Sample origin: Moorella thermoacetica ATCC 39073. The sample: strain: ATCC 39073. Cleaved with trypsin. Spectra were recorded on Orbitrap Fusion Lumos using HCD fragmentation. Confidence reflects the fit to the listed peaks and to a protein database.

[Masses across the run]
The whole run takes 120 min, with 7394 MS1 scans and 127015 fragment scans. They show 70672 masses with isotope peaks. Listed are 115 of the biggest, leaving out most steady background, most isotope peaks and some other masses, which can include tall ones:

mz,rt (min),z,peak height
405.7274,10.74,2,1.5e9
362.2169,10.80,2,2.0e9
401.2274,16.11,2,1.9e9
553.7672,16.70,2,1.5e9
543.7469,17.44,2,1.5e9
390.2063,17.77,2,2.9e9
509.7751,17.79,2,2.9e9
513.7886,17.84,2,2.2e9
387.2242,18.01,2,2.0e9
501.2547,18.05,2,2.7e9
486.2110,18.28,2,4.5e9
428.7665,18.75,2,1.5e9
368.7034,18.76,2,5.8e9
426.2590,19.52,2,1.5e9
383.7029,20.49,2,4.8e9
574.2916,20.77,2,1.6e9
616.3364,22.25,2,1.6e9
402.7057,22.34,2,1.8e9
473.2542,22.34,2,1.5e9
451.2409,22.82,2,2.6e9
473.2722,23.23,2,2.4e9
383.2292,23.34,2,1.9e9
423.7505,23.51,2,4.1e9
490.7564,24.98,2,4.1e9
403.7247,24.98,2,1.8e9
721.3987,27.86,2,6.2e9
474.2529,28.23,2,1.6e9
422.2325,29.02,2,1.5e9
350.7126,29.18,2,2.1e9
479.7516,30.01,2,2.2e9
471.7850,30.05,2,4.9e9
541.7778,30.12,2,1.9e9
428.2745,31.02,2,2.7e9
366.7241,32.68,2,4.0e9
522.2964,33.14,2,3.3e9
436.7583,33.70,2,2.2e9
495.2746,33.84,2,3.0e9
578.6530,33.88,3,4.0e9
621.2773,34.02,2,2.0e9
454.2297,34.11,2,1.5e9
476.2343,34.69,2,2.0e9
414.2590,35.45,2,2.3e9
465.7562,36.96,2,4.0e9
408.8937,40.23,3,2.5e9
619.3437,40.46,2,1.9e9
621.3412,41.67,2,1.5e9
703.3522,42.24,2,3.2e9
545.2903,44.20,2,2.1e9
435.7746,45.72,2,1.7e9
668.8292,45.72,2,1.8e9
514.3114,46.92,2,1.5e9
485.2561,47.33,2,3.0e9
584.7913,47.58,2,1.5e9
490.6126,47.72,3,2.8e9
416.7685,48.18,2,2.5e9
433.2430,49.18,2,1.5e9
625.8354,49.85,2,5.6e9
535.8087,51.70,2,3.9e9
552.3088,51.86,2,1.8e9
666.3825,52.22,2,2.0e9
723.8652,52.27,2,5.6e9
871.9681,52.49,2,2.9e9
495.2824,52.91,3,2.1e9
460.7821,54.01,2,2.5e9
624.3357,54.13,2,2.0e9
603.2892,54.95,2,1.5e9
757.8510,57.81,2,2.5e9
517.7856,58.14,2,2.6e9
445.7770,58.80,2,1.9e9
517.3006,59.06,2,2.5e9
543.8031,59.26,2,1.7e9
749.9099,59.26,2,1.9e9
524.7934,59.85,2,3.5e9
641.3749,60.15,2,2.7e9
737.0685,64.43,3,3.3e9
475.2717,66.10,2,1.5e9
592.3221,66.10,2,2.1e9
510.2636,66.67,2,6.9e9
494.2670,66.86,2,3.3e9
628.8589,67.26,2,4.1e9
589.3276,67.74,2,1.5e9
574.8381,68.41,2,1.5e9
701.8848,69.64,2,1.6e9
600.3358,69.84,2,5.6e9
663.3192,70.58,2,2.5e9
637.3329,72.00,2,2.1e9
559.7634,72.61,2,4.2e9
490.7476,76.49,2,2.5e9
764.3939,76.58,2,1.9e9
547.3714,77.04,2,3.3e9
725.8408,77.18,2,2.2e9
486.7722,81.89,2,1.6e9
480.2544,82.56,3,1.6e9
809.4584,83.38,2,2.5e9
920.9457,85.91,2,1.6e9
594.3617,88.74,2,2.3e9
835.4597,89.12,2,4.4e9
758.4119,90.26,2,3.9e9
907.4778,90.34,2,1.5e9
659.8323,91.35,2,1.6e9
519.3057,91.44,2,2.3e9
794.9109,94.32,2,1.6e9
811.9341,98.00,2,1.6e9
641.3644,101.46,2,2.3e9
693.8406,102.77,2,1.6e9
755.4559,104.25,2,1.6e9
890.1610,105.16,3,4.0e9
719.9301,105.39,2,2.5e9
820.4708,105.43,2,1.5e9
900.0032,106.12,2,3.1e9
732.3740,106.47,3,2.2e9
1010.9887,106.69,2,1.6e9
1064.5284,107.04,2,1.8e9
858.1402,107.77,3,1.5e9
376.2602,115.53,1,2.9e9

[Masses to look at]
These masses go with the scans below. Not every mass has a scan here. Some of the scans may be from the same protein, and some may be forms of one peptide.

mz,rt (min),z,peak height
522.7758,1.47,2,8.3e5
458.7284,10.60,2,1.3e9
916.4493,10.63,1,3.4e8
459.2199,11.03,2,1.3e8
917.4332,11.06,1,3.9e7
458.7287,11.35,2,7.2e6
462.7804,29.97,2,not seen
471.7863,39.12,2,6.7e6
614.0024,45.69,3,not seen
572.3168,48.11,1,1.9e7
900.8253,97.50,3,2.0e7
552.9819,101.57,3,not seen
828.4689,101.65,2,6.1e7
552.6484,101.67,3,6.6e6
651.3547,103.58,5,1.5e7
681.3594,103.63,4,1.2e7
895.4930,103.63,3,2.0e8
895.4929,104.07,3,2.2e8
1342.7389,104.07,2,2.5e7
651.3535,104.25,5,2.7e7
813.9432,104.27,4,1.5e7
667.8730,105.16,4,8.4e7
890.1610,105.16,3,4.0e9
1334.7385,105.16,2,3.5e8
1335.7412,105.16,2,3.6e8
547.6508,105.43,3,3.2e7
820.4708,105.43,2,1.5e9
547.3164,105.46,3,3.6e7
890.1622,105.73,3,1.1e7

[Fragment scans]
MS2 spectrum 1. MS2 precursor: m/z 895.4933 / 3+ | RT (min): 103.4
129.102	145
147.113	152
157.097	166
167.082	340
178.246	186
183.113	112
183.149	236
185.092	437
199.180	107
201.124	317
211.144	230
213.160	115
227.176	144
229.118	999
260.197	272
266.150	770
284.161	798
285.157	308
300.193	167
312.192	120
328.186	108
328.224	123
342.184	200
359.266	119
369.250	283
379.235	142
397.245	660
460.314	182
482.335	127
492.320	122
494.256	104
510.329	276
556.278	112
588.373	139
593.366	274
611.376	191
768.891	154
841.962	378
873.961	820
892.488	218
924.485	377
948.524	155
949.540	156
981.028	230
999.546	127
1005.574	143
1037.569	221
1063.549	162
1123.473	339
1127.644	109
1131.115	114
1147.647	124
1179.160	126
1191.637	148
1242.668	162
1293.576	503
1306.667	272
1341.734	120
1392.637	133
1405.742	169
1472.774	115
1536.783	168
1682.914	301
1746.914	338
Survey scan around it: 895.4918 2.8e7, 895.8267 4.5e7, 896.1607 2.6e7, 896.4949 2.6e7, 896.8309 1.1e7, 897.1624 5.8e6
Interpreted peaks: 129.102 y1-H2O | 147.113 y1 | 201.124 a2 | 229.118 b2 | 260.197 y2 | 266.150 internal-VPS-H2O | 284.161 internal-VPS | 300.193 a3 | 312.192 internal-LTP | 328.186 b3 | 328.224 internal-LLT | 342.184 internal-PIM | 359.266 y3 | 397.245 internal-PSVL | 460.314 y4 | 510.329 internal-PSVLL | 556.278 internal-PIMVD | 588.373 y5 | 611.376 internal-PSVLLT | 768.891 y13++ | 841.962 y15-CH4SO++ | 873.961 y15++ | 892.488 y16-CH4SO++ | 924.485 y16++ | 948.524 y8 | 981.028 y17++ | 999.546 y9-CH4SO | 1005.574 y18-CH4SO++ | 1037.569 y18++ | 1063.549 y9 | 1127.644 y10-CH4SO | 1191.637 y10 | 1242.668 y11-CH4SO | 1306.667 y11 | 1341.734 y12-CH4SO | 1405.742 y12 | 1472.774 y13-CH4SO | 1536.783 y13 | 1682.914 y15-CH4SO | 1746.914 y15
Proposed peptides:
#1 IDVPSVLLTPIMVDKDNM[Oxidation]VQTVIK (99%)
Protein: D-xylose-binding periplasmic protein (Moth_2022, Q2RGX1)

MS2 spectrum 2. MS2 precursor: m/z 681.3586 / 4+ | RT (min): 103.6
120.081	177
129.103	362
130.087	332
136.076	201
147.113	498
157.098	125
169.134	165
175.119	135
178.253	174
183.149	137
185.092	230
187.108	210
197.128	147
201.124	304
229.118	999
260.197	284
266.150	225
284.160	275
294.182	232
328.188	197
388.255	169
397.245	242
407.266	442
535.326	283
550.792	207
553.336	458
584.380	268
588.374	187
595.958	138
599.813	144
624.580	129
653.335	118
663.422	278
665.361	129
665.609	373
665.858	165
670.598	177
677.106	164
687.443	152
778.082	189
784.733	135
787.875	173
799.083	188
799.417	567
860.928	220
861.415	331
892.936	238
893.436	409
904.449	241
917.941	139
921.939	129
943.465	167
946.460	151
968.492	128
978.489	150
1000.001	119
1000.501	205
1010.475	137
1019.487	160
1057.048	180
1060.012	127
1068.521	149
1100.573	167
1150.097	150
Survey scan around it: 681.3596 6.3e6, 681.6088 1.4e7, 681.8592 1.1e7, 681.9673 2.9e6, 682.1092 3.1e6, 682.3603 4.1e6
Interpreted peaks: 129.103 y1-H2O | 130.087 y1-NH3 | 147.113 y1 | 201.124 a2 | 229.118 b2 | 260.197 y2 | 266.150 internal-VPS-H2O | 284.160 internal-VPS | 328.188 b3 | 397.245 internal-PSVL | 588.374 y5 | 665.361 prec-CH4SO++++ | 665.609 prec-CH4SO++++ iso1 | 665.858 prec-CH4SO++++ iso2 | 677.106 prec-NH3++++ | 687.443 y6 | 787.875 y13++ | 799.083 y21+++ | 892.936 y15++ | 893.436 y15++ iso1 | 943.465 y16++ | 1000.001 y17++ | 1000.501 y17++ iso1
Proposed peptides:
#1 IDVPSVLLTPIMVDKDNM[Oxidation]VQTVIK + a calcium ion in place of two protons (+37.947 Da) (site open) (20%)
#2 IDVPSVLLTPIM[Oxidation]VDKDNMVQTVIK with a calcium ion in place of two protons (+37.947 Da); the site is not settled (15%)
The doubt is over which residue is modified.
Protein: D-xylose-binding periplasmic protein (Moth_2022, Q2RGX1), if the peptide is right

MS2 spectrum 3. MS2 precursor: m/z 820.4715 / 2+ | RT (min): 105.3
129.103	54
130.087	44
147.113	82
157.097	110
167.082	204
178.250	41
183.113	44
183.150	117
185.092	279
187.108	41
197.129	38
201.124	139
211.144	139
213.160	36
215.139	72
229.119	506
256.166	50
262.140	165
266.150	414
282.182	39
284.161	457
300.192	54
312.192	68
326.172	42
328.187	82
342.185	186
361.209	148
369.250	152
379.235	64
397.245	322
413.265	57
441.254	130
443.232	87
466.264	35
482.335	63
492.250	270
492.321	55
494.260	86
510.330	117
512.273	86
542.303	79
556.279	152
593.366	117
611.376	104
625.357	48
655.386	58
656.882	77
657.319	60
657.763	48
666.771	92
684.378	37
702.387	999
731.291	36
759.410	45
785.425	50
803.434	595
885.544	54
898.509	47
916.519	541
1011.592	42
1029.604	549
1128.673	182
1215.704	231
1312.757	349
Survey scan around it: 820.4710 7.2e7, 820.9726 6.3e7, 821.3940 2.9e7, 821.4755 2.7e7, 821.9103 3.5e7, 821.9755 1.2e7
Against scan 1, the neutral mass is about 1044.53 Da lighter. Recurring here: that scan's b2, b3 and y1. Shifted by that mass: scan 1's y11 to 262.140 (y2 here), y12 to 361.209 (y3 here), y13 to 492.250 (y4 here), y15 to 702.387 (y6 here).
Interpreted peaks: 129.103 y1-H2O | 130.087 y1-NH3 | 147.113 y1 | 157.097 internal-PS-CO | 167.082 internal-PS-H2O | 183.150 internal-PI-CO | 185.092 internal-PS | 187.108 internal-SV | 197.129 internal-VP | 201.124 a2 | 211.144 internal-PI | 213.160 internal-VL | 215.139 internal-LT | 229.119 b2 | 262.140 y2 | 266.150 internal-VPS-H2O | 284.161 internal-VPS | 300.192 a3 | 312.192 internal-LTP | 328.187 b3 | 342.185 internal-PIM | 361.209 y3 | 397.245 internal-PSVL | 441.254 internal-PIMV | 443.232 internal-TPIM | 492.250 y4 | 494.260 b5-H2O | 510.330 internal-PSVLL | 512.273 b5 | 556.279 internal-PIMVD | 611.376 internal-PSVLLT | 656.882 y12++ | 684.378 y6-H2O | 702.387 y6 | 785.425 y7-H2O | 803.434 y7 | 898.509 y8-H2O | 916.519 y8 | 1011.592 y9-H2O | 1029.604 y9 | 1128.673 y10 | 1215.704 y11 | 1312.757 y12
Proposed peptides:
#1 IDVPSVLLTPIMVDK (99%)
Protein: D-xylose-binding periplasmic protein (Moth_2022, Q2RGX1)

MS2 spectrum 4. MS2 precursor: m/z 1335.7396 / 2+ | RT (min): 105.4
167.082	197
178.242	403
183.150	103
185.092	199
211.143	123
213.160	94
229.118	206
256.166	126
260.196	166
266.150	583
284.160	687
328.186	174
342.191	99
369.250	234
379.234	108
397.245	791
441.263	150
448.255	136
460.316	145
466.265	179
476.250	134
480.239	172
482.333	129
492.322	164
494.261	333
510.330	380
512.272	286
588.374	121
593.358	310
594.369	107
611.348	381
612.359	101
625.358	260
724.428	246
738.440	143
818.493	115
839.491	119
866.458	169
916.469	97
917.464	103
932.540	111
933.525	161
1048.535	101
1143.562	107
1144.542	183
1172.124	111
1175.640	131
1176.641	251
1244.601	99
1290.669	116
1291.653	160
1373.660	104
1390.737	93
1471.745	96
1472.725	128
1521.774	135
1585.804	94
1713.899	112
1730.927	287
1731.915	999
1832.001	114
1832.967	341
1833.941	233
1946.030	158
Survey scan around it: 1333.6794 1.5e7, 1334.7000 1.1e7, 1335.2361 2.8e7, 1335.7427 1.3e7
Interpreted peaks: 229.118 b2 | 260.196 y2 | 266.150 internal-VPS-H2O | 284.160 internal-VPS | 328.186 b3 | 397.245 internal-PSVL | 460.316 y4 | 494.261 b5-H2O | 510.330 internal-PSVLL | 512.272 b5 | 588.374 y5 | 611.348 b6 | 724.428 b7 | 818.493 y7 | 866.458 y15++ | 916.469 y8-NH3 | 933.525 y8 | 1048.535 y9 | 1176.641 y10 | 1291.653 y11 | 1390.737 y12 | 1521.774 y13 | 1713.899 y15-H2O | 1731.915 y15 | 1832.967 y16 | 1833.941 b17-H2O | 1946.030 y17
Proposed peptides:
#1 IDVPSVLLTPIMVDKDN[Deamidated]MVQTVIK as its M+1 isotope (90%)
Protein: D-xylose-binding periplasmic protein (Moth_2022, Q2RGX1)

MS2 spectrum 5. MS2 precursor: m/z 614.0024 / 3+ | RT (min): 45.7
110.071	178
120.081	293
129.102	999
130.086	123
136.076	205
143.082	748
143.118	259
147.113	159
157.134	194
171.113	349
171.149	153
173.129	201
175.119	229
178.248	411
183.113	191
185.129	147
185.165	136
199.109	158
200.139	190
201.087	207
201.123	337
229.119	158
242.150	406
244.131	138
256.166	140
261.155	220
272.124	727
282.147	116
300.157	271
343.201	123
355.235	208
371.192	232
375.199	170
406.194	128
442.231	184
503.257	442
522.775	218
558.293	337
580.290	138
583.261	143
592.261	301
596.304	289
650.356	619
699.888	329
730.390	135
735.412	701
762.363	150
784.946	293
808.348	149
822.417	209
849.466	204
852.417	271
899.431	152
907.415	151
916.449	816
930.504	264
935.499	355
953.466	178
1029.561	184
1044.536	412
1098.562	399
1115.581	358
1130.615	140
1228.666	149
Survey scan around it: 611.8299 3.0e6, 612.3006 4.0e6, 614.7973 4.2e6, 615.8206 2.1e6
Interpreted peaks: 129.102 y1-H2O | 130.086 y1-NH3 | 143.082 b2 | 143.118 internal-VA-CO | 147.113 y1 | 157.134 internal-AL-CO | 171.113 internal-VA | 185.129 internal-AL | 200.139 internal-AK | 201.087 internal-AE | 201.123 internal-EV-CO | 229.119 internal-EV | 242.150 internal-AVA | 244.131 a3 | 256.166 internal-ALA | 261.155 y2 | 272.124 b3 | 282.147 internal-AEV-H2O | 300.157 internal-AEV | 355.235 internal-AVAL | 371.192 b4 | 375.199 y3 | 442.231 b5 | 503.257 y5 | 522.775 y10++ | 558.293 y11++ | 650.356 y13++ | 699.888 y14++ | 730.390 y7 | 735.412 y15++ | 784.946 y16++ | 849.466 y17++ | 899.431 y9-NH3 | 916.449 y9 | 1044.536 y10 | 1098.562 y11-NH3 | 1115.581 y11 | 1228.666 y12
Proposed peptides:
#1 AAEVAVALAKGENIGANNK (99%)
Protein: D-xylose-binding periplasmic protein (Moth_2022, Q2RGX1)

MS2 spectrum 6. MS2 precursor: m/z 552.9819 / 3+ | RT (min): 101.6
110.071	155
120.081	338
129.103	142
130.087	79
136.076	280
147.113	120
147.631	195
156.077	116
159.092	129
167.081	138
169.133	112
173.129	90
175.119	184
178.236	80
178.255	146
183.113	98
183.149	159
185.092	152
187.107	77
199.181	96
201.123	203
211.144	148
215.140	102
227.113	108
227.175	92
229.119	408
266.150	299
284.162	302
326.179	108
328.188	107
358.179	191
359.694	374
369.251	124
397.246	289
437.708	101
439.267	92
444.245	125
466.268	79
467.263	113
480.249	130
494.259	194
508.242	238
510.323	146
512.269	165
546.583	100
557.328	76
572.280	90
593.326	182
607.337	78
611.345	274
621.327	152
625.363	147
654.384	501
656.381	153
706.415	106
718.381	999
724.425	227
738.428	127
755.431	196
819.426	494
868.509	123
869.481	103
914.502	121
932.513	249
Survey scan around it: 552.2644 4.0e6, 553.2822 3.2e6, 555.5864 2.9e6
Interpreted peaks: 129.103 y1-H2O | 130.087 y1-NH3 | 147.113 y1 | 167.081 internal-PS-H2O | 183.149 internal-PI-CO | 185.092 internal-PS | 187.107 internal-SV | 199.181 internal-LL-CO | 201.123 a2 | 211.144 internal-PI | 215.140 internal-LT | 227.175 internal-LL | 229.119 b2 | 266.150 internal-VPS-H2O | 284.162 internal-VPS | 328.188 b3 | 358.179 internal-PIM[Oxidation] | 359.694 y6++ | 397.246 internal-PSVL | 444.245 y4-CH4SO | 494.259 b5-H2O | 508.242 y4 | 512.269 b5 | 557.328 y5-CH4SO | 593.326 b6-H2O | 611.345 b6 | 621.327 y5 | 654.384 y6-CH4SO | 706.415 b7-H2O | 718.381 y6 | 724.425 b7 | 755.431 y7-CH4SO | 819.426 y7 | 868.509 y8-CH4SO | 914.502 y8-H2O | 932.513 y8
Proposed peptides:
#1 IDVPSVLLTPIM[Oxidation]VDK as its M+1 isotope (99%)
Protein: D-xylose-binding periplasmic protein (Moth_2022, Q2RGX1)

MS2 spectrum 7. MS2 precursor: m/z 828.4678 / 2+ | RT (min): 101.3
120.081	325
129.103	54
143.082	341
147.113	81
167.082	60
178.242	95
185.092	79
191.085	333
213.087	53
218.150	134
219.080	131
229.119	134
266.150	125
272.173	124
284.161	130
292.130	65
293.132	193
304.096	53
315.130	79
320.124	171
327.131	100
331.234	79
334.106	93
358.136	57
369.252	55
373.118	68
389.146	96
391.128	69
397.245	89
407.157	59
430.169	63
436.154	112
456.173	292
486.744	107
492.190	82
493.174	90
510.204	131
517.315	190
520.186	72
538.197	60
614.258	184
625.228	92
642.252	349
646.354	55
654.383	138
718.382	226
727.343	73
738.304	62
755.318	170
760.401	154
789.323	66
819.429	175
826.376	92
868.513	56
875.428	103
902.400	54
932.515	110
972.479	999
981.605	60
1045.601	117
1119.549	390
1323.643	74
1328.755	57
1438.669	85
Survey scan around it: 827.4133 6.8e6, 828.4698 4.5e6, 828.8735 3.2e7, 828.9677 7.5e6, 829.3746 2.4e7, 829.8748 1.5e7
Relative to scan 3, the neutral mass is about 15.99 Da heavier. Shared peaks include scan 3's b2 and y1. Moved by the same mass: that scan's y6 to 718.382, y7 to 819.429, y8 to 932.515, y9 to 1045.601, y12 to 1328.755.
Interpreted peaks: 129.103 y1-H2O | 147.113 y1 | 229.119 b2 | 654.383 y6-CH4SO | 718.382 y6 | 819.429 y7 | 868.513 y8-CH4SO | 932.515 y8 | 981.605 y9-CH4SO | 1045.601 y9 | 1328.755 y12
Proposed peptides:
#1 IDVPSVLLTPIM[Oxidation]VDK (90%)
Protein: D-xylose-binding periplasmic protein (Moth_2022, Q2RGX1)

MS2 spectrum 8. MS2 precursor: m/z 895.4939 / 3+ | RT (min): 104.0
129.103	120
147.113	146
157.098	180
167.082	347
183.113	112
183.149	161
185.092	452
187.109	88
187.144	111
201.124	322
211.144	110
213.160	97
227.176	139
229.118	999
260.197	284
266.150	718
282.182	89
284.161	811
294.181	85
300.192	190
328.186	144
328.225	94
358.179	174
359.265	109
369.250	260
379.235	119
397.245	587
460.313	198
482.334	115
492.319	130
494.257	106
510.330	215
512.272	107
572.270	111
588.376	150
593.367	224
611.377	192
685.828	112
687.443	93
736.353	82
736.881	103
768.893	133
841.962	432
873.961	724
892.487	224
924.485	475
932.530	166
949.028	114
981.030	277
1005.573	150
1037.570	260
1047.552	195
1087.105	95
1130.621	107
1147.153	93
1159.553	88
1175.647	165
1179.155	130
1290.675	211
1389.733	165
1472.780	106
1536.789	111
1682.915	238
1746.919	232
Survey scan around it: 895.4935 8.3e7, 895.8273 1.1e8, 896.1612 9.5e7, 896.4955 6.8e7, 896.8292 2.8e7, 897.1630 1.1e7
Same precursor as scan 1. A modification may sit on another residue here, which would move the fragments between the two sites. The peaks in common include that scan's y5, y13, y13++, y15, y15++, y16++, y17++ and y18++.
Interpreted peaks: 129.103 y1-H2O | 147.113 y1 | 157.098 internal-PS-CO | 167.082 internal-PS-H2O | 183.149 internal-PI-CO | 185.092 internal-PS | 187.109 internal-SV | 201.124 a2 | 211.144 internal-PI | 213.160 internal-VL | 227.176 internal-LL | 229.118 b2 | 260.197 y2 | 266.150 internal-VPS-H2O | 284.161 internal-VPS | 300.192 a3 | 328.186 b3 | 328.225 internal-LLT | 358.179 internal-PIM[Oxidation] | 359.265 y3 | 397.245 internal-PSVL | 460.313 y4 | 494.257 b5-H2O | 510.330 internal-PSVLL | 512.272 b5 | 588.376 y5 | 611.377 internal-PSVLLT | 687.443 y6 | 768.893 y13++ | 841.962 y15-CH4SO++ | 873.961 y15++ | 892.487 y16-CH4SO++ | 924.485 y16++ | 932.530 y8 | 949.028 y17-CH4SO++ | 981.030 y17++ | 1005.573 y18-CH4SO++ | 1037.570 y18++ | 1047.552 y9 | 1087.105 y19++ | 1130.621 y20++ | 1147.153 y21-CH4SO++ | 1175.647 y10 | 1179.155 y21++ | 1290.675 y11 | 1389.733 y12 | 1472.780 y13-CH4SO | 1536.789 y13 | 1682.915 y15-CH4SO | 1746.919 y15
Proposed peptides:
#1 IDVPSVLLTPIM[Oxidation]VDKDNMVQTVIK (99%)
Protein: D-xylose-binding periplasmic protein (Moth_2022, Q2RGX1)

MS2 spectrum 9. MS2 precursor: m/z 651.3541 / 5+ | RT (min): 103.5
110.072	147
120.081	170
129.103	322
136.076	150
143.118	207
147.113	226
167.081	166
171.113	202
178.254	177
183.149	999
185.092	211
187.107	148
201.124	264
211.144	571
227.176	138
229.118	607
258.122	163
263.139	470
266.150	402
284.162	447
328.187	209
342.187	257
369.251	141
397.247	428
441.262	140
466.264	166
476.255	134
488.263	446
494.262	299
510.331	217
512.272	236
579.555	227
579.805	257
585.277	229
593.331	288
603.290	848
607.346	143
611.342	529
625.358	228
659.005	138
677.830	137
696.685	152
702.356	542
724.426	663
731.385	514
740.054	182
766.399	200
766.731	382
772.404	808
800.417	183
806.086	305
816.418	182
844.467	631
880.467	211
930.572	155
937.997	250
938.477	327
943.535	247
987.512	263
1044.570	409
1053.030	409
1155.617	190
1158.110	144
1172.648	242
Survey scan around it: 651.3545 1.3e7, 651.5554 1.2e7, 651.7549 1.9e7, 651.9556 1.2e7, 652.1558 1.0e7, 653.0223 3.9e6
Compared with scan 3, the neutral mass is about 1612.81 Da heavier. Shared peaks include scan 3's b2, b3, b5 and y1.
Interpreted peaks: 110.072 immonium H | 120.081 immonium F | 129.103 y1-H2O | 147.113 y1 | 167.081 internal-PS-H2O | 183.149 internal-PI-CO | 185.092 internal-PS | 187.107 internal-SV | 201.124 a2 | 211.144 internal-PI | 227.176 internal-LL | 229.118 b2 | 266.150 internal-VPS-H2O | 284.162 internal-VPS | 328.187 b3 | 342.187 internal-PIM | 397.247 internal-PSVL | 488.263 y4 | 494.262 b5-H2O | 510.331 internal-PSVLL | 512.272 b5 | 585.277 y5-H2O | 593.331 b6-H2O | 603.290 y5 | 611.342 b6 | 702.356 y18+++ | 724.426 b7 | 731.385 y6 | 740.054 y19+++ | 772.404 y20+++ | 806.086 y21+++ | 816.418 y14++ | 844.467 y7 | 880.467 y15++ | 943.535 y8 | 987.512 y17++ | 1053.030 y18++ | 1155.617 b21++ | 1158.110 y20++ | 1172.648 y10
Proposed peptides:
#1 IDVPSVLLTPIMVDKDNMVQTVIKDGFHK (99%)
Protein: D-xylose-binding periplasmic protein (Moth_2022, Q2RGX1)

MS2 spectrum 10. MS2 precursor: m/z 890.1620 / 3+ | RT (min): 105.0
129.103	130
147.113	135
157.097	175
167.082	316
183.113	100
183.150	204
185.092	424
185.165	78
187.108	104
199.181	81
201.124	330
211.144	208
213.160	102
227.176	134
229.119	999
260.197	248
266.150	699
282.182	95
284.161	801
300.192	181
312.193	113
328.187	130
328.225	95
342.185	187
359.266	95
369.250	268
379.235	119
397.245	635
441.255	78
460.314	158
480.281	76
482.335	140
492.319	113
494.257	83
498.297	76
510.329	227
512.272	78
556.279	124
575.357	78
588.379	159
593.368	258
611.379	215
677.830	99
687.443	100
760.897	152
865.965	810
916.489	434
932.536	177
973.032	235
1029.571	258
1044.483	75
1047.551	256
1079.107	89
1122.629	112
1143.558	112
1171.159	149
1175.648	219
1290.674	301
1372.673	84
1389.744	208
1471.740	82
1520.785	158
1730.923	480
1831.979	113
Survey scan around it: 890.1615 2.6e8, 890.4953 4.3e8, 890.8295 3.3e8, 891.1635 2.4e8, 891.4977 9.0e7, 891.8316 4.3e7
Relative to scan 1, this peptide measures about 15.99 Da lighter. Recurring here: scan 1's b2, b3, y1, y2, y3 and y4. Moved by the same mass: that scan's y9 to 1047.551, y10 to 1175.648, y11 to 1290.674, y12 to 1389.744, y13 to 1520.785.
Interpreted peaks: 129.103 y1-H2O | 147.113 y1 | 157.097 internal-PS-CO | 167.082 internal-PS-H2O | 183.150 internal-PI-CO | 185.092 internal-PS | 185.165 internal-VL-CO | 187.108 internal-SV | 199.181 internal-LL-CO | 201.124 a2 | 211.144 internal-PI | 213.160 internal-VL | 227.176 internal-LL | 229.119 b2 | 260.197 y2 | 266.150 internal-VPS-H2O | 284.161 internal-VPS | 300.192 a3 | 312.193 internal-LTP | 328.187 b3 | 328.225 internal-LLT | 342.185 internal-PIM | 359.266 y3 | 397.245 internal-PSVL | 441.255 internal-PIMV | 460.314 y4 | 494.257 b5-H2O | 510.329 internal-PSVLL | 512.272 b5 | 556.279 internal-PIMVD | 611.379 internal-PSVLLT | 687.443 y6 | 760.897 y13++ | 865.965 y15++ | 916.489 y16++ | 973.032 y17++ | 1029.571 y18++ | 1047.551 y9 | 1079.107 y19++ | 1122.629 y20++ | 1171.159 y21++ | 1175.648 y10 | 1290.674 y11 | 1389.744 y12 | 1520.785 y13 | 1730.923 y15 | 1831.979 y16
Proposed peptides:
#1 IDVPSVLLTPIMVDKDNMVQTVIK (99%)
Protein: D-xylose-binding periplasmic protein (Moth_2022, Q2RGX1)

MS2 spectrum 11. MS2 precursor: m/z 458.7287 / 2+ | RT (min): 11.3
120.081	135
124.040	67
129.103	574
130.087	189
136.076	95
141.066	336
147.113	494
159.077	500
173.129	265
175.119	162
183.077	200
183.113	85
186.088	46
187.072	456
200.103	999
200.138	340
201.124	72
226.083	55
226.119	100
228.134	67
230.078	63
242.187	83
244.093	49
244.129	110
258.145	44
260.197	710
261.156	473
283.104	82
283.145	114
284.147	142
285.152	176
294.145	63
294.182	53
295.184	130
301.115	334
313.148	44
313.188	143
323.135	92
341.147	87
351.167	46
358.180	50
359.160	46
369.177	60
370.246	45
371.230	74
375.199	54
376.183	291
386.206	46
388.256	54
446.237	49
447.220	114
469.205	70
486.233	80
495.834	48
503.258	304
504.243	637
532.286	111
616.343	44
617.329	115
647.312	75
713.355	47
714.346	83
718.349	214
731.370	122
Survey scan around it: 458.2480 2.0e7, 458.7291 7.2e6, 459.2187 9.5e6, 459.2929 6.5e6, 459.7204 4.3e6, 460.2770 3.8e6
Against scan 5, this peptide measures about 923.54 Da lighter. The peaks in common include that scan's y1, y2, y3 and y5.
Interpreted peaks: 129.103 y1-H2O | 130.087 y1-NH3 | 147.113 y1 | 159.077 a2 | 187.072 b2 | 244.129 y2-NH3 | 261.156 y2 | 283.104 b3-H2O | 301.115 b3 | 375.199 y3 | 446.237 y4 | 486.233 y5-NH3 | 503.258 y5 | 616.343 y6 | 713.355 y7-NH3
Proposed peptides:
#1 GENIGANNK (99%)
Protein: D-xylose-binding periplasmic protein (Moth_2022, Q2RGX1)

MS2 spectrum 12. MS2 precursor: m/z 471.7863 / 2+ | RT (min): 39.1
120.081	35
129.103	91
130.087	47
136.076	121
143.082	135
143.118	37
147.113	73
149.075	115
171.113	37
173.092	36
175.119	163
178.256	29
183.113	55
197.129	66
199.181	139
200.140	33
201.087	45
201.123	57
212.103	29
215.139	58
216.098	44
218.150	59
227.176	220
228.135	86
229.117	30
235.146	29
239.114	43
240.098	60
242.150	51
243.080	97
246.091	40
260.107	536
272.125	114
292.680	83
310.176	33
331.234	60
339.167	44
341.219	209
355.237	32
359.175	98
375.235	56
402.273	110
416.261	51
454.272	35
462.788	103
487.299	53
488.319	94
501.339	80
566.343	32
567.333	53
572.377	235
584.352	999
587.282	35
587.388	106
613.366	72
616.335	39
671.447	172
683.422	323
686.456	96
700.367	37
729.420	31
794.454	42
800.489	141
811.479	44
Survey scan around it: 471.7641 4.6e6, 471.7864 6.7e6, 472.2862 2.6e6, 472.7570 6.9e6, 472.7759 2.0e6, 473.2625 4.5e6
Relative to scan 5, the neutral mass is about 897.43 Da lighter. The peaks in common include scan 5's b2, b3 and y1. Shifted by that mass: that scan's y11 to 218.150 (y2 here), y12 to 331.234 (y3 here).
Interpreted peaks: 129.103 y1-H2O | 130.087 y1-NH3 | 143.082 b2 | 147.113 y1 | 200.140 y2-H2O | 201.123 y2-NH3 | 218.150 y2 | 242.150 internal-AVA | 272.125 b3 | 331.234 y3 | 341.219 internal-VAVA | 355.237 internal-AVAL | 402.273 y4 | 501.339 y5 | 572.377 y6 | 671.447 y7 | 800.489 y8
Proposed peptides:
#1 AAEVAVALAK (99%)
Protein: D-xylose-binding periplasmic protein (Moth_2022, Q2RGX1)
Probably mixed in: MQVPAGLAR, 2+, precursor 471.76. Ions: 175.119 y1 | 260.107 b2 | 359.175 b3 | 416.261 y4 | 487.299 y5 | 584.352 y6 | 683.422 y7 | 811.479 y8

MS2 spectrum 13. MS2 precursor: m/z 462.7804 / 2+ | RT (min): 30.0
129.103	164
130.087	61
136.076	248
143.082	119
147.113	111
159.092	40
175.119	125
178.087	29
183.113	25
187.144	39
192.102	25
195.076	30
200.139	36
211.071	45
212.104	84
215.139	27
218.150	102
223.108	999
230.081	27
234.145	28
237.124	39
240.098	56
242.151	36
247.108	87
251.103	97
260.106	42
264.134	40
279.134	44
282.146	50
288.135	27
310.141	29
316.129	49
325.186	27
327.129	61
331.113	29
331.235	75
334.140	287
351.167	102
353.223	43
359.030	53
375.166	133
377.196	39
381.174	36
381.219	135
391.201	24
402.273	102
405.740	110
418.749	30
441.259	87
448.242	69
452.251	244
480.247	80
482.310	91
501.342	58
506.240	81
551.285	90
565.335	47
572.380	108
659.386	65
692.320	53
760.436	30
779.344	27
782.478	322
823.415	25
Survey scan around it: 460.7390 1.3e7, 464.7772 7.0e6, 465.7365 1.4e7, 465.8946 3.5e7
Relative to scan 12, the neutral mass is about 18.01 Da lighter. Shared peaks include scan 12's b2, y1, y2, y3, y4, y5 and y6. Shifted by that mass: that scan's y8 to 782.478.
Interpreted peaks: 129.103 y1-H2O | 130.087 y1-NH3 | 143.082 b2 | 147.113 y1 | 200.139 y2-H2O | 218.150 y2 | 331.235 y3 | 402.273 y4 | 418.749 y9-NH3++ | 501.342 y5 | 572.380 y6 | 760.436 b9-H2O | 782.478 y8
Proposed peptides:
#1 AAE[Dehydrated]VAVALAK (85%)
Protein: D-xylose-binding periplasmic protein (Moth_2022, Q2RGX1)

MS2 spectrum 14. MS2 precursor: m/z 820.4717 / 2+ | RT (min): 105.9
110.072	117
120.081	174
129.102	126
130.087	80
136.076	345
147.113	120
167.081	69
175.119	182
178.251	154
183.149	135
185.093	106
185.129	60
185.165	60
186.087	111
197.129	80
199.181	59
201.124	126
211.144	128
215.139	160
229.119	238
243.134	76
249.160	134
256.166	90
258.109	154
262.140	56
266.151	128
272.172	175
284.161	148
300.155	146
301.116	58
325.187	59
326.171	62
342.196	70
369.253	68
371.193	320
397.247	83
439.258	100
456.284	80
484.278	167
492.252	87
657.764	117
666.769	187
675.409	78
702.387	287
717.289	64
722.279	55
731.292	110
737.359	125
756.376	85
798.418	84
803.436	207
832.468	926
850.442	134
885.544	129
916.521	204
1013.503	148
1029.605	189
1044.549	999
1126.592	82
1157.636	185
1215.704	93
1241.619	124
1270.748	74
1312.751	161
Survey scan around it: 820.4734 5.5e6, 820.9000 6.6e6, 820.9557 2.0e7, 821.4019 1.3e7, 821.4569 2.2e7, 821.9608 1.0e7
The same precursor as scan 3. Shared peaks include scan 3's y2, y4, y6, y7, y8, y9, y11 and y12.
Interpreted peaks: 129.102 y1-H2O | 130.087 y1-NH3 | 147.113 y1 | 201.124 a2 | 229.119 b2 | 262.140 y2 | 492.252 y4 | 702.387 y6 | 803.436 y7 | 916.521 y8 | 1029.605 y9 | 1215.704 y11 | 1312.751 y12
Proposed peptides:
#1 IDVPSVLLTPIMVDK (99%)
Protein: D-xylose-binding periplasmic protein (Moth_2022, Q2RGX1)
Probably mixed in: NADVDLYISFDNVR, 2+, precursor 820.90. Ions: 175.119 y1 | 186.087 b2 | 301.116 b3 | 737.359 y6 | 850.442 y7 | 1013.503 y8 | 1126.592 y9 | 1241.619 y10

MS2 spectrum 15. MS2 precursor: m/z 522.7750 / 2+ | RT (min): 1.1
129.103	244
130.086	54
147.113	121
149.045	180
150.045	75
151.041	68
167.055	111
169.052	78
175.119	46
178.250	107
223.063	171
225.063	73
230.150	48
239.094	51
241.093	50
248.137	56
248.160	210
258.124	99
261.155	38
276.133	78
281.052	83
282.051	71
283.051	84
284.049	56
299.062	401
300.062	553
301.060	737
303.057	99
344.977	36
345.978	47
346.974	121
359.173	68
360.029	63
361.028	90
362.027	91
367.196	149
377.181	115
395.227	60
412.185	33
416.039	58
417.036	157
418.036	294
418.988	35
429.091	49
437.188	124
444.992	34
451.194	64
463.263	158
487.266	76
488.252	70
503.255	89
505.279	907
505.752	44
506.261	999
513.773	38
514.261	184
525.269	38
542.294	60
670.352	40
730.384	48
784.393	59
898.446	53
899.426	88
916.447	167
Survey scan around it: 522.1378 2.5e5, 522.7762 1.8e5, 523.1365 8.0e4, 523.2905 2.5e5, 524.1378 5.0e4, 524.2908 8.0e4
Compared with scan 11, this peptide measures about 128.09 Da heavier. Recurring here: that scan's y1, y2 and y5.
Interpreted peaks: 129.103 y1-H2O | 130.086 y1-NH3 | 147.113 y1 | 261.155 y2 | 412.185 b4-NH3 | 503.255 y5 | 513.773 prec-H2O++ | 514.261 prec-NH3++ | 525.269 b5-NH3 | 542.294 b5 | 670.352 b7 | 730.384 y7 | 784.393 b8 | 898.446 b9 | 899.426 y9-NH3 | 916.447 y9
Proposed peptides:
#1 KGENIGANNK (90%)
Protein: D-xylose-binding periplasmic protein (Moth_2022, Q2RGX1)

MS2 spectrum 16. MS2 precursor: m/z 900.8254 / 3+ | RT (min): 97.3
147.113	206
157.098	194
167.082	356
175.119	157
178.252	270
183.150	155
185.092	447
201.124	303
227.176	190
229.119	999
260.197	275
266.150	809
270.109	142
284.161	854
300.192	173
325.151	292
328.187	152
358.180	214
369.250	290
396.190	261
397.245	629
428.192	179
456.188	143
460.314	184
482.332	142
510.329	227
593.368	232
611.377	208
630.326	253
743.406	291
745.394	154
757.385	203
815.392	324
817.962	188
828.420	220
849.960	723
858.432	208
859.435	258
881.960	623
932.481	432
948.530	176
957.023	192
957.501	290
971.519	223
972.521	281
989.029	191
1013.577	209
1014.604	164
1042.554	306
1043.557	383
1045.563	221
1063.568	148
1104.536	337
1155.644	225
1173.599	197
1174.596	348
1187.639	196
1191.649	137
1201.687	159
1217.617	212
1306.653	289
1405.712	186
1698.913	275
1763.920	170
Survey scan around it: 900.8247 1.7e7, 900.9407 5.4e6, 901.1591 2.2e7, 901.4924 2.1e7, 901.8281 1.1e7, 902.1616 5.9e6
Compared with scan 8, the neutral mass is about 15.99 Da heavier. Shared peaks include scan 8's b2, b3, y1, y2 and y4. Shifted by that mass, divided by the ion's charge: scan 8's y8 to 948.530, y10 to 1191.649, y11 to 1306.653, y15++ to 881.960, y16++ to 932.481.
Interpreted peaks: 147.113 y1 | 201.124 a2 | 229.119 b2 | 260.197 y2 | 266.150 internal-VPS-H2O | 284.161 internal-VPS | 300.192 a3 | 328.187 b3 | 358.180 internal-PIM[Oxidation] | 397.245 internal-PSVL | 460.314 y4 | 510.329 internal-PSVLL | 611.377 internal-PSVLLT | 849.960 y15-CH4SO++ | 881.960 y15++ | 932.481 y16++ | 948.530 y8 | 957.023 y17-CH4SO++ | 989.029 y17++ | 1045.563 y18++ | 1191.649 y10 | 1306.653 y11 | 1698.913 y15-CH4SO
Proposed peptides:
#1 IDVPSVLLTPIM[Oxidation]VDKDNM[Oxidation]VQTVIK (99%)
Protein: D-xylose-binding periplasmic protein (Moth_2022, Q2RGX1)
Probably mixed in: ILQDLLFEAPEVQER, 2+, precursor 900.48. Ions: 175.119 y1 | 227.176 b2 | 757.385 y6 | 828.420 y7 | 1104.536 y9 | 1217.617 y10

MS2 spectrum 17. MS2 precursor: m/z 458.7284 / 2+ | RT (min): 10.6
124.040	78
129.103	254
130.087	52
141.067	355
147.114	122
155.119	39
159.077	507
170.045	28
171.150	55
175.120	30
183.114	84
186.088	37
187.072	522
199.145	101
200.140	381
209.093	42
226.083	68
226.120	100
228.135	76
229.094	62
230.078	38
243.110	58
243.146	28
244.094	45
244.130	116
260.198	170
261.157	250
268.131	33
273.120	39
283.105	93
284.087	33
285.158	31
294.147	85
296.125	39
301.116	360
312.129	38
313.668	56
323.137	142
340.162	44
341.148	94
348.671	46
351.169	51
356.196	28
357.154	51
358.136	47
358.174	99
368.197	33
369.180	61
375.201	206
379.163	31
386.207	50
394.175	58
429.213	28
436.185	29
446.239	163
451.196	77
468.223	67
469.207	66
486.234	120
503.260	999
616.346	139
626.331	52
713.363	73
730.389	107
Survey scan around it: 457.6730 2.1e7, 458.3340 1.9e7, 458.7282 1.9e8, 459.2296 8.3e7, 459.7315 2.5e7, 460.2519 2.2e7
The same precursor as scan 11. Recurring here: scan 11's b2, b3, y1, y2, y3, y4, y5 and y6.
Interpreted peaks: 129.103 y1-H2O | 130.087 y1-NH3 | 147.114 y1 | 159.077 a2 | 186.088 internal-AN | 187.072 b2 | 200.140 internal-NI-CO | 226.083 internal-EN-H2O | 228.135 internal-NI | 229.094 internal-NN | 243.110 internal-GAN | 243.146 y2-H2O | 244.094 internal-EN | 244.130 y2-NH3 | 261.157 y2 | 273.120 a3 | 283.105 b3-H2O | 284.087 b3-NH3 | 285.158 internal-NIG | 301.116 b3 | 356.196 internal-NIGA | 357.154 internal-GANN | 358.174 y3-NH3 | 375.201 y3 | 429.213 y4-NH3 | 446.239 y4 | 486.234 y5-NH3 | 503.260 y5 | 616.346 y6 | 713.363 y7-NH3 | 730.389 y7
Proposed peptides:
#1 GENIGANNK (99%)
Protein: D-xylose-binding periplasmic protein (Moth_2022, Q2RGX1)

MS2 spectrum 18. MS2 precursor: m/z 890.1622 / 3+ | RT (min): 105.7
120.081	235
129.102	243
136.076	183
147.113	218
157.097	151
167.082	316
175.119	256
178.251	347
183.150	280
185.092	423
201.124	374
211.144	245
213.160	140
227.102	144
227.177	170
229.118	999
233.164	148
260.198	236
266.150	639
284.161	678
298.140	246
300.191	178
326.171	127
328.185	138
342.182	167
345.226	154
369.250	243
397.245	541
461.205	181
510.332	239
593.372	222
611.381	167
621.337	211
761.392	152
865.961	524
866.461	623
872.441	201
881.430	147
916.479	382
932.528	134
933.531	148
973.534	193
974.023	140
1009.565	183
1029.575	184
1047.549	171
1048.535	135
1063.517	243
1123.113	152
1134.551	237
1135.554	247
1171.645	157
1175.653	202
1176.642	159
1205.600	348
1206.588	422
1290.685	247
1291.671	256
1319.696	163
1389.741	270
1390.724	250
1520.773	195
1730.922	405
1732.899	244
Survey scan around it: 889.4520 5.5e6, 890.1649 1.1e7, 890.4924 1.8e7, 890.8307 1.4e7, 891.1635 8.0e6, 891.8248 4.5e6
Same precursor as scan 10. Recurring here: that scan's y10, y11, y12, y13, y15, y15++, y16++ and y18++.
Interpreted peaks: 129.102 y1-H2O | 147.113 y1 | 201.124 a2 | 229.118 b2 | 260.198 y2 | 266.150 internal-VPS-H2O | 284.161 internal-VPS | 300.191 a3 | 328.185 b3 | 397.245 internal-PSVL | 510.332 internal-PSVLL | 611.381 internal-PSVLLT | 865.961 y15++ | 866.461 y15++ iso1 | 916.479 y16++ | 932.528 y8 | 933.531 y8 iso1 | 1029.575 y18++ | 1047.549 y9 | 1175.653 y10 | 1290.685 y11 | 1389.741 y12 | 1520.773 y13 | 1730.922 y15
Proposed peptides:
#1 IDVPSVLLTPIMVDKDNMVQTVIK (99%)
Protein: D-xylose-binding periplasmic protein (Moth_2022, Q2RGX1)

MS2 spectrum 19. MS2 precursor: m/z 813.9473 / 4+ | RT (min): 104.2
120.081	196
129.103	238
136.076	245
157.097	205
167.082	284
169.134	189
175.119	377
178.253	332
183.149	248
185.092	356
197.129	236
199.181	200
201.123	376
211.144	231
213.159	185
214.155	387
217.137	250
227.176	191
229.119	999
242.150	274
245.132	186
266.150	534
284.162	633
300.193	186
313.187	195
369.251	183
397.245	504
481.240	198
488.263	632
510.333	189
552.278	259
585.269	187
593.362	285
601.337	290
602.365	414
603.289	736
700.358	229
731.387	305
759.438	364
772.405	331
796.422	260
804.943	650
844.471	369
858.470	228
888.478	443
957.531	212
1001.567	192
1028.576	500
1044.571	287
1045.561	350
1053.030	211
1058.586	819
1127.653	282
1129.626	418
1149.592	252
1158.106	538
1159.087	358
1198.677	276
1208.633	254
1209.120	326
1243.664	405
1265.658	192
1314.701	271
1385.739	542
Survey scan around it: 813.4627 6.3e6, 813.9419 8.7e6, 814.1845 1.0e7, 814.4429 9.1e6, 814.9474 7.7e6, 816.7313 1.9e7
The same neutral mass as scan 9, at another charge. Recurring here: scan 9's b2, y4, y5, y6, y7, y18++, y20++ and y20+++.
Interpreted peaks: 120.081 immonium F | 129.103 y1-H2O | 201.123 a2 | 229.119 b2 | 266.150 internal-VPS-H2O | 284.162 internal-VPS | 300.193 a3 | 397.245 internal-PSVL | 488.263 y4 | 510.333 internal-PSVLL | 603.289 y5 | 731.387 y6 | 772.405 y20+++ | 844.471 y7 | 1053.030 y18++ | 1149.592 y20-NH3++ | 1158.106 y20++ | 1208.633 y21++ | 1385.739 y12-NH3
Proposed peptides:
#1 IDVPSVLLTPIMVDKDNMVQTVIKDGFHK (90%)
Protein: D-xylose-binding periplasmic protein (Moth_2022, Q2RGX1)
Probably mixed in: QIAANAGLEGSVIVER, 2+, precursor 813.95. Ions: 175.119 y1 | 242.150 b2 | 313.187 b3 | 759.438 y7 | 888.478 y8 | 1001.567 y9 | 1058.586 y10 | 1129.626 y11 | 1243.664 y12 | 1314.701 y13

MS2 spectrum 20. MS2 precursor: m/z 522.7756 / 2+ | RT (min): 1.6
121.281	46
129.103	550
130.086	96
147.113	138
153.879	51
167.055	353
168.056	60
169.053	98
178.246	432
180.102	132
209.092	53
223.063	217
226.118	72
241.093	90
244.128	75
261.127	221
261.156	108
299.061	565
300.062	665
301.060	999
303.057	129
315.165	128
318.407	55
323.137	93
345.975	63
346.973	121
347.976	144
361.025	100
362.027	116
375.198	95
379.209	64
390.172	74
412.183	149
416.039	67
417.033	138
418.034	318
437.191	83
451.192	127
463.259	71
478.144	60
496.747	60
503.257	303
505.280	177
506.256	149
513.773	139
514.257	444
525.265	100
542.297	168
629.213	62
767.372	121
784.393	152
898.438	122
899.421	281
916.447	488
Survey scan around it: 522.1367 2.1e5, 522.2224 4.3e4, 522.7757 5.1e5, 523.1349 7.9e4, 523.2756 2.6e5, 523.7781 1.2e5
The same precursor as scan 15 and at about the same time. Shared peaks include scan 15's b5, b8, b9, y1, y2, y5 and y9.
Interpreted peaks: 129.103 y1-H2O | 130.086 y1-NH3 | 147.113 y1 | 244.128 y2-NH3 | 261.156 y2 | 315.165 b3 | 375.198 y3 | 412.183 b4-NH3 | 503.257 y5 | 513.773 prec-H2O++ | 514.257 prec-NH3++ | 525.265 b5-NH3 | 542.297 b5 | 767.372 b8-NH3 | 784.393 b8 | 898.438 b9 | 899.421 y9-NH3 | 916.447 y9
Proposed peptides:
#1 KGENIGANNK (99%)
Protein: D-xylose-binding periplasmic protein (Moth_2022, Q2RGX1)

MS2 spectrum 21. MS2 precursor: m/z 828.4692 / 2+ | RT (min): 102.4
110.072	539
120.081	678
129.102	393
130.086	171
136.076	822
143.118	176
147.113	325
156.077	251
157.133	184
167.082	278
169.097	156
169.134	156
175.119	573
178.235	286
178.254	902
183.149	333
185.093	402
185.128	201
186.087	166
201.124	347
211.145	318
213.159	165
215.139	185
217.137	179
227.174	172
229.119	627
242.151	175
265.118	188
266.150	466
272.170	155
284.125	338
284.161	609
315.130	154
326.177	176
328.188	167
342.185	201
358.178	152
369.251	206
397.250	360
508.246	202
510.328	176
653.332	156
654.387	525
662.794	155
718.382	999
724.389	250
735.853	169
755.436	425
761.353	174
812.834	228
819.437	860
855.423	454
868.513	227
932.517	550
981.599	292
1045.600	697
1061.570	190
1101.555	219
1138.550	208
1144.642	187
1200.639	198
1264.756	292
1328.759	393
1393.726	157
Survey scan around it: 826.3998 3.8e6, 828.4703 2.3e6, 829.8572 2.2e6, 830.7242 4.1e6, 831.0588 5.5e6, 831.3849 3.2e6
The same precursor as scan 7. The peaks in common include scan 7's b2, y1, y6, y7, y8, y9 and y12.
Interpreted peaks: 129.102 y1-H2O | 130.086 y1-NH3 | 147.113 y1 | 201.124 a2 | 229.119 b2 | 266.150 internal-VPS-H2O | 284.161 internal-VPS | 328.188 b3 | 358.178 internal-PIM[Oxidation] | 397.250 internal-PSVL | 508.246 y4 | 510.328 internal-PSVLL | 654.387 y6-CH4SO | 718.382 y6 | 755.436 y7-CH4SO | 819.437 y7 | 868.513 y8-CH4SO | 932.517 y8 | 981.599 y9-CH4SO | 1045.600 y9 | 1264.756 y12-CH4SO | 1328.759 y12
Proposed peptides:
#1 IDVPSVLLTPIM[Oxidation]VDK (99%)
Protein: D-xylose-binding periplasmic protein (Moth_2022, Q2RGX1)

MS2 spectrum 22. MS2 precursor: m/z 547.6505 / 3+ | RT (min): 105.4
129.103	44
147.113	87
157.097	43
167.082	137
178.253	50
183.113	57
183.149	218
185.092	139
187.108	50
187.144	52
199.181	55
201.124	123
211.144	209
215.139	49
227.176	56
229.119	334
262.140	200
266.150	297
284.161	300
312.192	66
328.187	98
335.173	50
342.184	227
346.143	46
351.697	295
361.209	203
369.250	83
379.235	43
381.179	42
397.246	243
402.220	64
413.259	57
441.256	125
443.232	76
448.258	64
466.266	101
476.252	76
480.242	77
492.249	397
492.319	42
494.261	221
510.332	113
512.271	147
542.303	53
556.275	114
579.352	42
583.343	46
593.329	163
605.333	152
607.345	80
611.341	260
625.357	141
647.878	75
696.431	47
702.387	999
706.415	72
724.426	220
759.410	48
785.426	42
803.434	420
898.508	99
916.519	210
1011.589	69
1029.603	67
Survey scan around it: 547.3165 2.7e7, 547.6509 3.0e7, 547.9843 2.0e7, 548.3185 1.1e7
Interpreted peaks: 129.103 y1-H2O | 147.113 y1 | 157.097 internal-PS-CO | 167.082 internal-PS-H2O | 183.149 internal-PI-CO | 185.092 internal-PS | 187.108 internal-SV | 187.144 internal-LT-CO | 199.181 internal-LL-CO | 201.124 a2 | 211.144 internal-PI | 215.139 internal-LT | 227.176 internal-LL | 229.119 b2 | 262.140 y2 | 266.150 internal-VPS-H2O | 284.161 internal-VPS | 312.192 internal-LTP | 328.187 b3 | 342.184 internal-PIM | 346.143 internal-MVD | 351.697 y6++ | 361.209 y3 | 397.246 internal-PSVL | 402.220 y7++ | 441.256 internal-PIMV | 443.232 internal-TPIM | 492.249 y4 | 494.261 b5-H2O | 510.332 internal-PSVLL | 512.271 b5 | 583.343 a6 | 593.329 b6-H2O | 605.333 y5 | 611.341 b6 | 647.878 y12-H2O++ | 696.431 a7 | 702.387 y6 | 706.415 y13++ | 724.426 b7 | 785.426 y7-H2O | 803.434 y7 | 898.508 y8-H2O | 916.519 y8 | 1011.589 y9-H2O | 1029.603 y9
Proposed peptides:
#1 IDVPSVLLTPIMVDK as its M+1 isotope (99%)
Protein: D-xylose-binding periplasmic protein (Moth_2022, Q2RGX1)

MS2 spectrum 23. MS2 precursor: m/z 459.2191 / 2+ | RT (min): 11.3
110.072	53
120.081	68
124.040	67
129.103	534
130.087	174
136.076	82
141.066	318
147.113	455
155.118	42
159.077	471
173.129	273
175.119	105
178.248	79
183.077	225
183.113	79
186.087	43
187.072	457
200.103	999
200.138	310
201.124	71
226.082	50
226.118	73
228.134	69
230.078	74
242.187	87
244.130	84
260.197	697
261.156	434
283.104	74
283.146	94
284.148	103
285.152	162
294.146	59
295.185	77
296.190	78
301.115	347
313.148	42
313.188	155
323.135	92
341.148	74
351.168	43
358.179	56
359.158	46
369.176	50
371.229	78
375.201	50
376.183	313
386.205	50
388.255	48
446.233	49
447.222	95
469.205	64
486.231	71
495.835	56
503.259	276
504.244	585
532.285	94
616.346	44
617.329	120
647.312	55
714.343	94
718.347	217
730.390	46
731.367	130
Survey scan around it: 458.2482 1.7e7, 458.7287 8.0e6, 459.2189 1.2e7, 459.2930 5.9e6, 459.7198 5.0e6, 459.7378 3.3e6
Compared with scan 11, the neutral mass is about 0.98 Da heavier. Recurring here: scan 11's b2, b3, y1 and y2. Moved by the same mass: scan 11's y3 to 376.183, y4 to 447.222, y5 to 504.244, y6 to 617.329.
Interpreted peaks: 129.103 y1-H2O | 130.087 y1-NH3 | 147.113 y1 | 159.077 a2 | 187.072 b2 | 244.130 y2-NH3 | 261.156 y2 | 283.104 b3-H2O | 301.115 b3 | 359.158 y3-NH3 | 376.183 y3 | 447.222 y4 | 504.244 y5 | 617.329 y6 | 714.343 y7-NH3 | 731.367 y7
Proposed peptides:
#1 GENIGAN[Deamidated]NK (90%)
#2 GENIGANN[Deamidated]K (5%)
The doubt is over which residue is modified.
Protein: D-xylose-binding periplasmic protein (Moth_2022, Q2RGX1)

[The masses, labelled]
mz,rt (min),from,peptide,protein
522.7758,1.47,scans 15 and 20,KGENIGANNK,D-xylose-binding periplasmic protein (Q2RGX1)
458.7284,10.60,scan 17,GENIGANNK,D-xylose-binding periplasmic protein (Q2RGX1)
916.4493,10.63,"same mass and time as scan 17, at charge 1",GENIGANNK,D-xylose-binding periplasmic protein (Q2RGX1)
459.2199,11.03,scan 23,GENIGAN[Deamidated]NK (site uncertain),D-xylose-binding periplasmic protein (Q2RGX1)
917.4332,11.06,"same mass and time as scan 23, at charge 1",GENIGAN[Deamidated]NK (site uncertain),D-xylose-binding periplasmic protein (Q2RGX1)
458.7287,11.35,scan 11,GENIGANNK,D-xylose-binding periplasmic protein (Q2RGX1)
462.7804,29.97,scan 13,AAE[Dehydrated]VAVALAK,D-xylose-binding periplasmic protein (Q2RGX1)
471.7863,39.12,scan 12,AAEVAVALAK,D-xylose-binding periplasmic protein (Q2RGX1)
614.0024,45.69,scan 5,AAEVAVALAKGENIGANNK,D-xylose-binding periplasmic protein (Q2RGX1)
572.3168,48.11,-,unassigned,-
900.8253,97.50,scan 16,IDVPSVLLTPIM[Oxidation]VDKDNM[Oxidation]VQTVIK,D-xylose-binding periplasmic protein (Q2RGX1)
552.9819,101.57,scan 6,IDVPSVLLTPIM[Oxidation]VDK as its M+1 isotope,D-xylose-binding periplasmic protein (Q2RGX1)
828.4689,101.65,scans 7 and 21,IDVPSVLLTPIM[Oxidation]VDK,D-xylose-binding periplasmic protein (Q2RGX1)
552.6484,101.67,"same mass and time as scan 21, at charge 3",IDVPSVLLTPIM[Oxidation]VDK,D-xylose-binding periplasmic protein (Q2RGX1)
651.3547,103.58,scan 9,IDVPSVLLTPIMVDKDNMVQTVIKDGFHK,D-xylose-binding periplasmic protein (Q2RGX1)
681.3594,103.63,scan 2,"IDVPSVLLTPIMVDKDNM[Oxidation]VQTVIK plus a calcium ion in place of two protons (+37.947 Da), site not determined (only a guess)","D-xylose-binding periplasmic protein (Q2RGX1), if the peptide is right"
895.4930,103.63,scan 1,IDVPSVLLTPIMVDKDNM[Oxidation]VQTVIK,D-xylose-binding periplasmic protein (Q2RGX1)
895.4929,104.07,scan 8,IDVPSVLLTPIM[Oxidation]VDKDNMVQTVIK,D-xylose-binding periplasmic protein (Q2RGX1)
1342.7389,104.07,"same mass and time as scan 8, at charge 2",IDVPSVLLTPIM[Oxidation]VDKDNMVQTVIK,D-xylose-binding periplasmic protein (Q2RGX1)
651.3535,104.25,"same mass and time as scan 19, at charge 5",IDVPSVLLTPIMVDKDNMVQTVIKDGFHK,D-xylose-binding periplasmic protein (Q2RGX1)
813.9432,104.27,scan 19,IDVPSVLLTPIMVDKDNMVQTVIKDGFHK,D-xylose-binding periplasmic protein (Q2RGX1)
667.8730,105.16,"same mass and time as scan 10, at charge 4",IDVPSVLLTPIMVDKDNMVQTVIK,D-xylose-binding periplasmic protein (Q2RGX1)
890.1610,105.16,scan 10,IDVPSVLLTPIMVDKDNMVQTVIK,D-xylose-binding periplasmic protein (Q2RGX1)
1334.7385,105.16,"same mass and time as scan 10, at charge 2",IDVPSVLLTPIMVDKDNMVQTVIK,D-xylose-binding periplasmic protein (Q2RGX1)
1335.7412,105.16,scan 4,IDVPSVLLTPIMVDKDN[Deamidated]MVQTVIK as its M+1 isotope,D-xylose-binding periplasmic protein (Q2RGX1)
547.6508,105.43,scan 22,IDVPSVLLTPIMVDK as its M+1 isotope,D-xylose-binding periplasmic protein (Q2RGX1)
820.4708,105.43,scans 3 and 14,IDVPSVLLTPIMVDK,D-xylose-binding periplasmic protein (Q2RGX1)
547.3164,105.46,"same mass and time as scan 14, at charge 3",IDVPSVLLTPIMVDK,D-xylose-binding periplasmic protein (Q2RGX1)
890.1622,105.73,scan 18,IDVPSVLLTPIMVDKDNMVQTVIK,D-xylose-binding periplasmic protein (Q2RGX1)

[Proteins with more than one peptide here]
- Scans 1, 3, 4, 5, 6, 7, 8, 9, 10, 11, 12, 13, 14, 15, 16, 17, 18, 19, 20, 21, 22 and 23: 7 peptides of D-xylose-binding periplasmic protein (Moth_2022, Q2RGX1). These scans cover residues 297-315 and 321-349 of its 381 residues. Scan 2 may belong here too.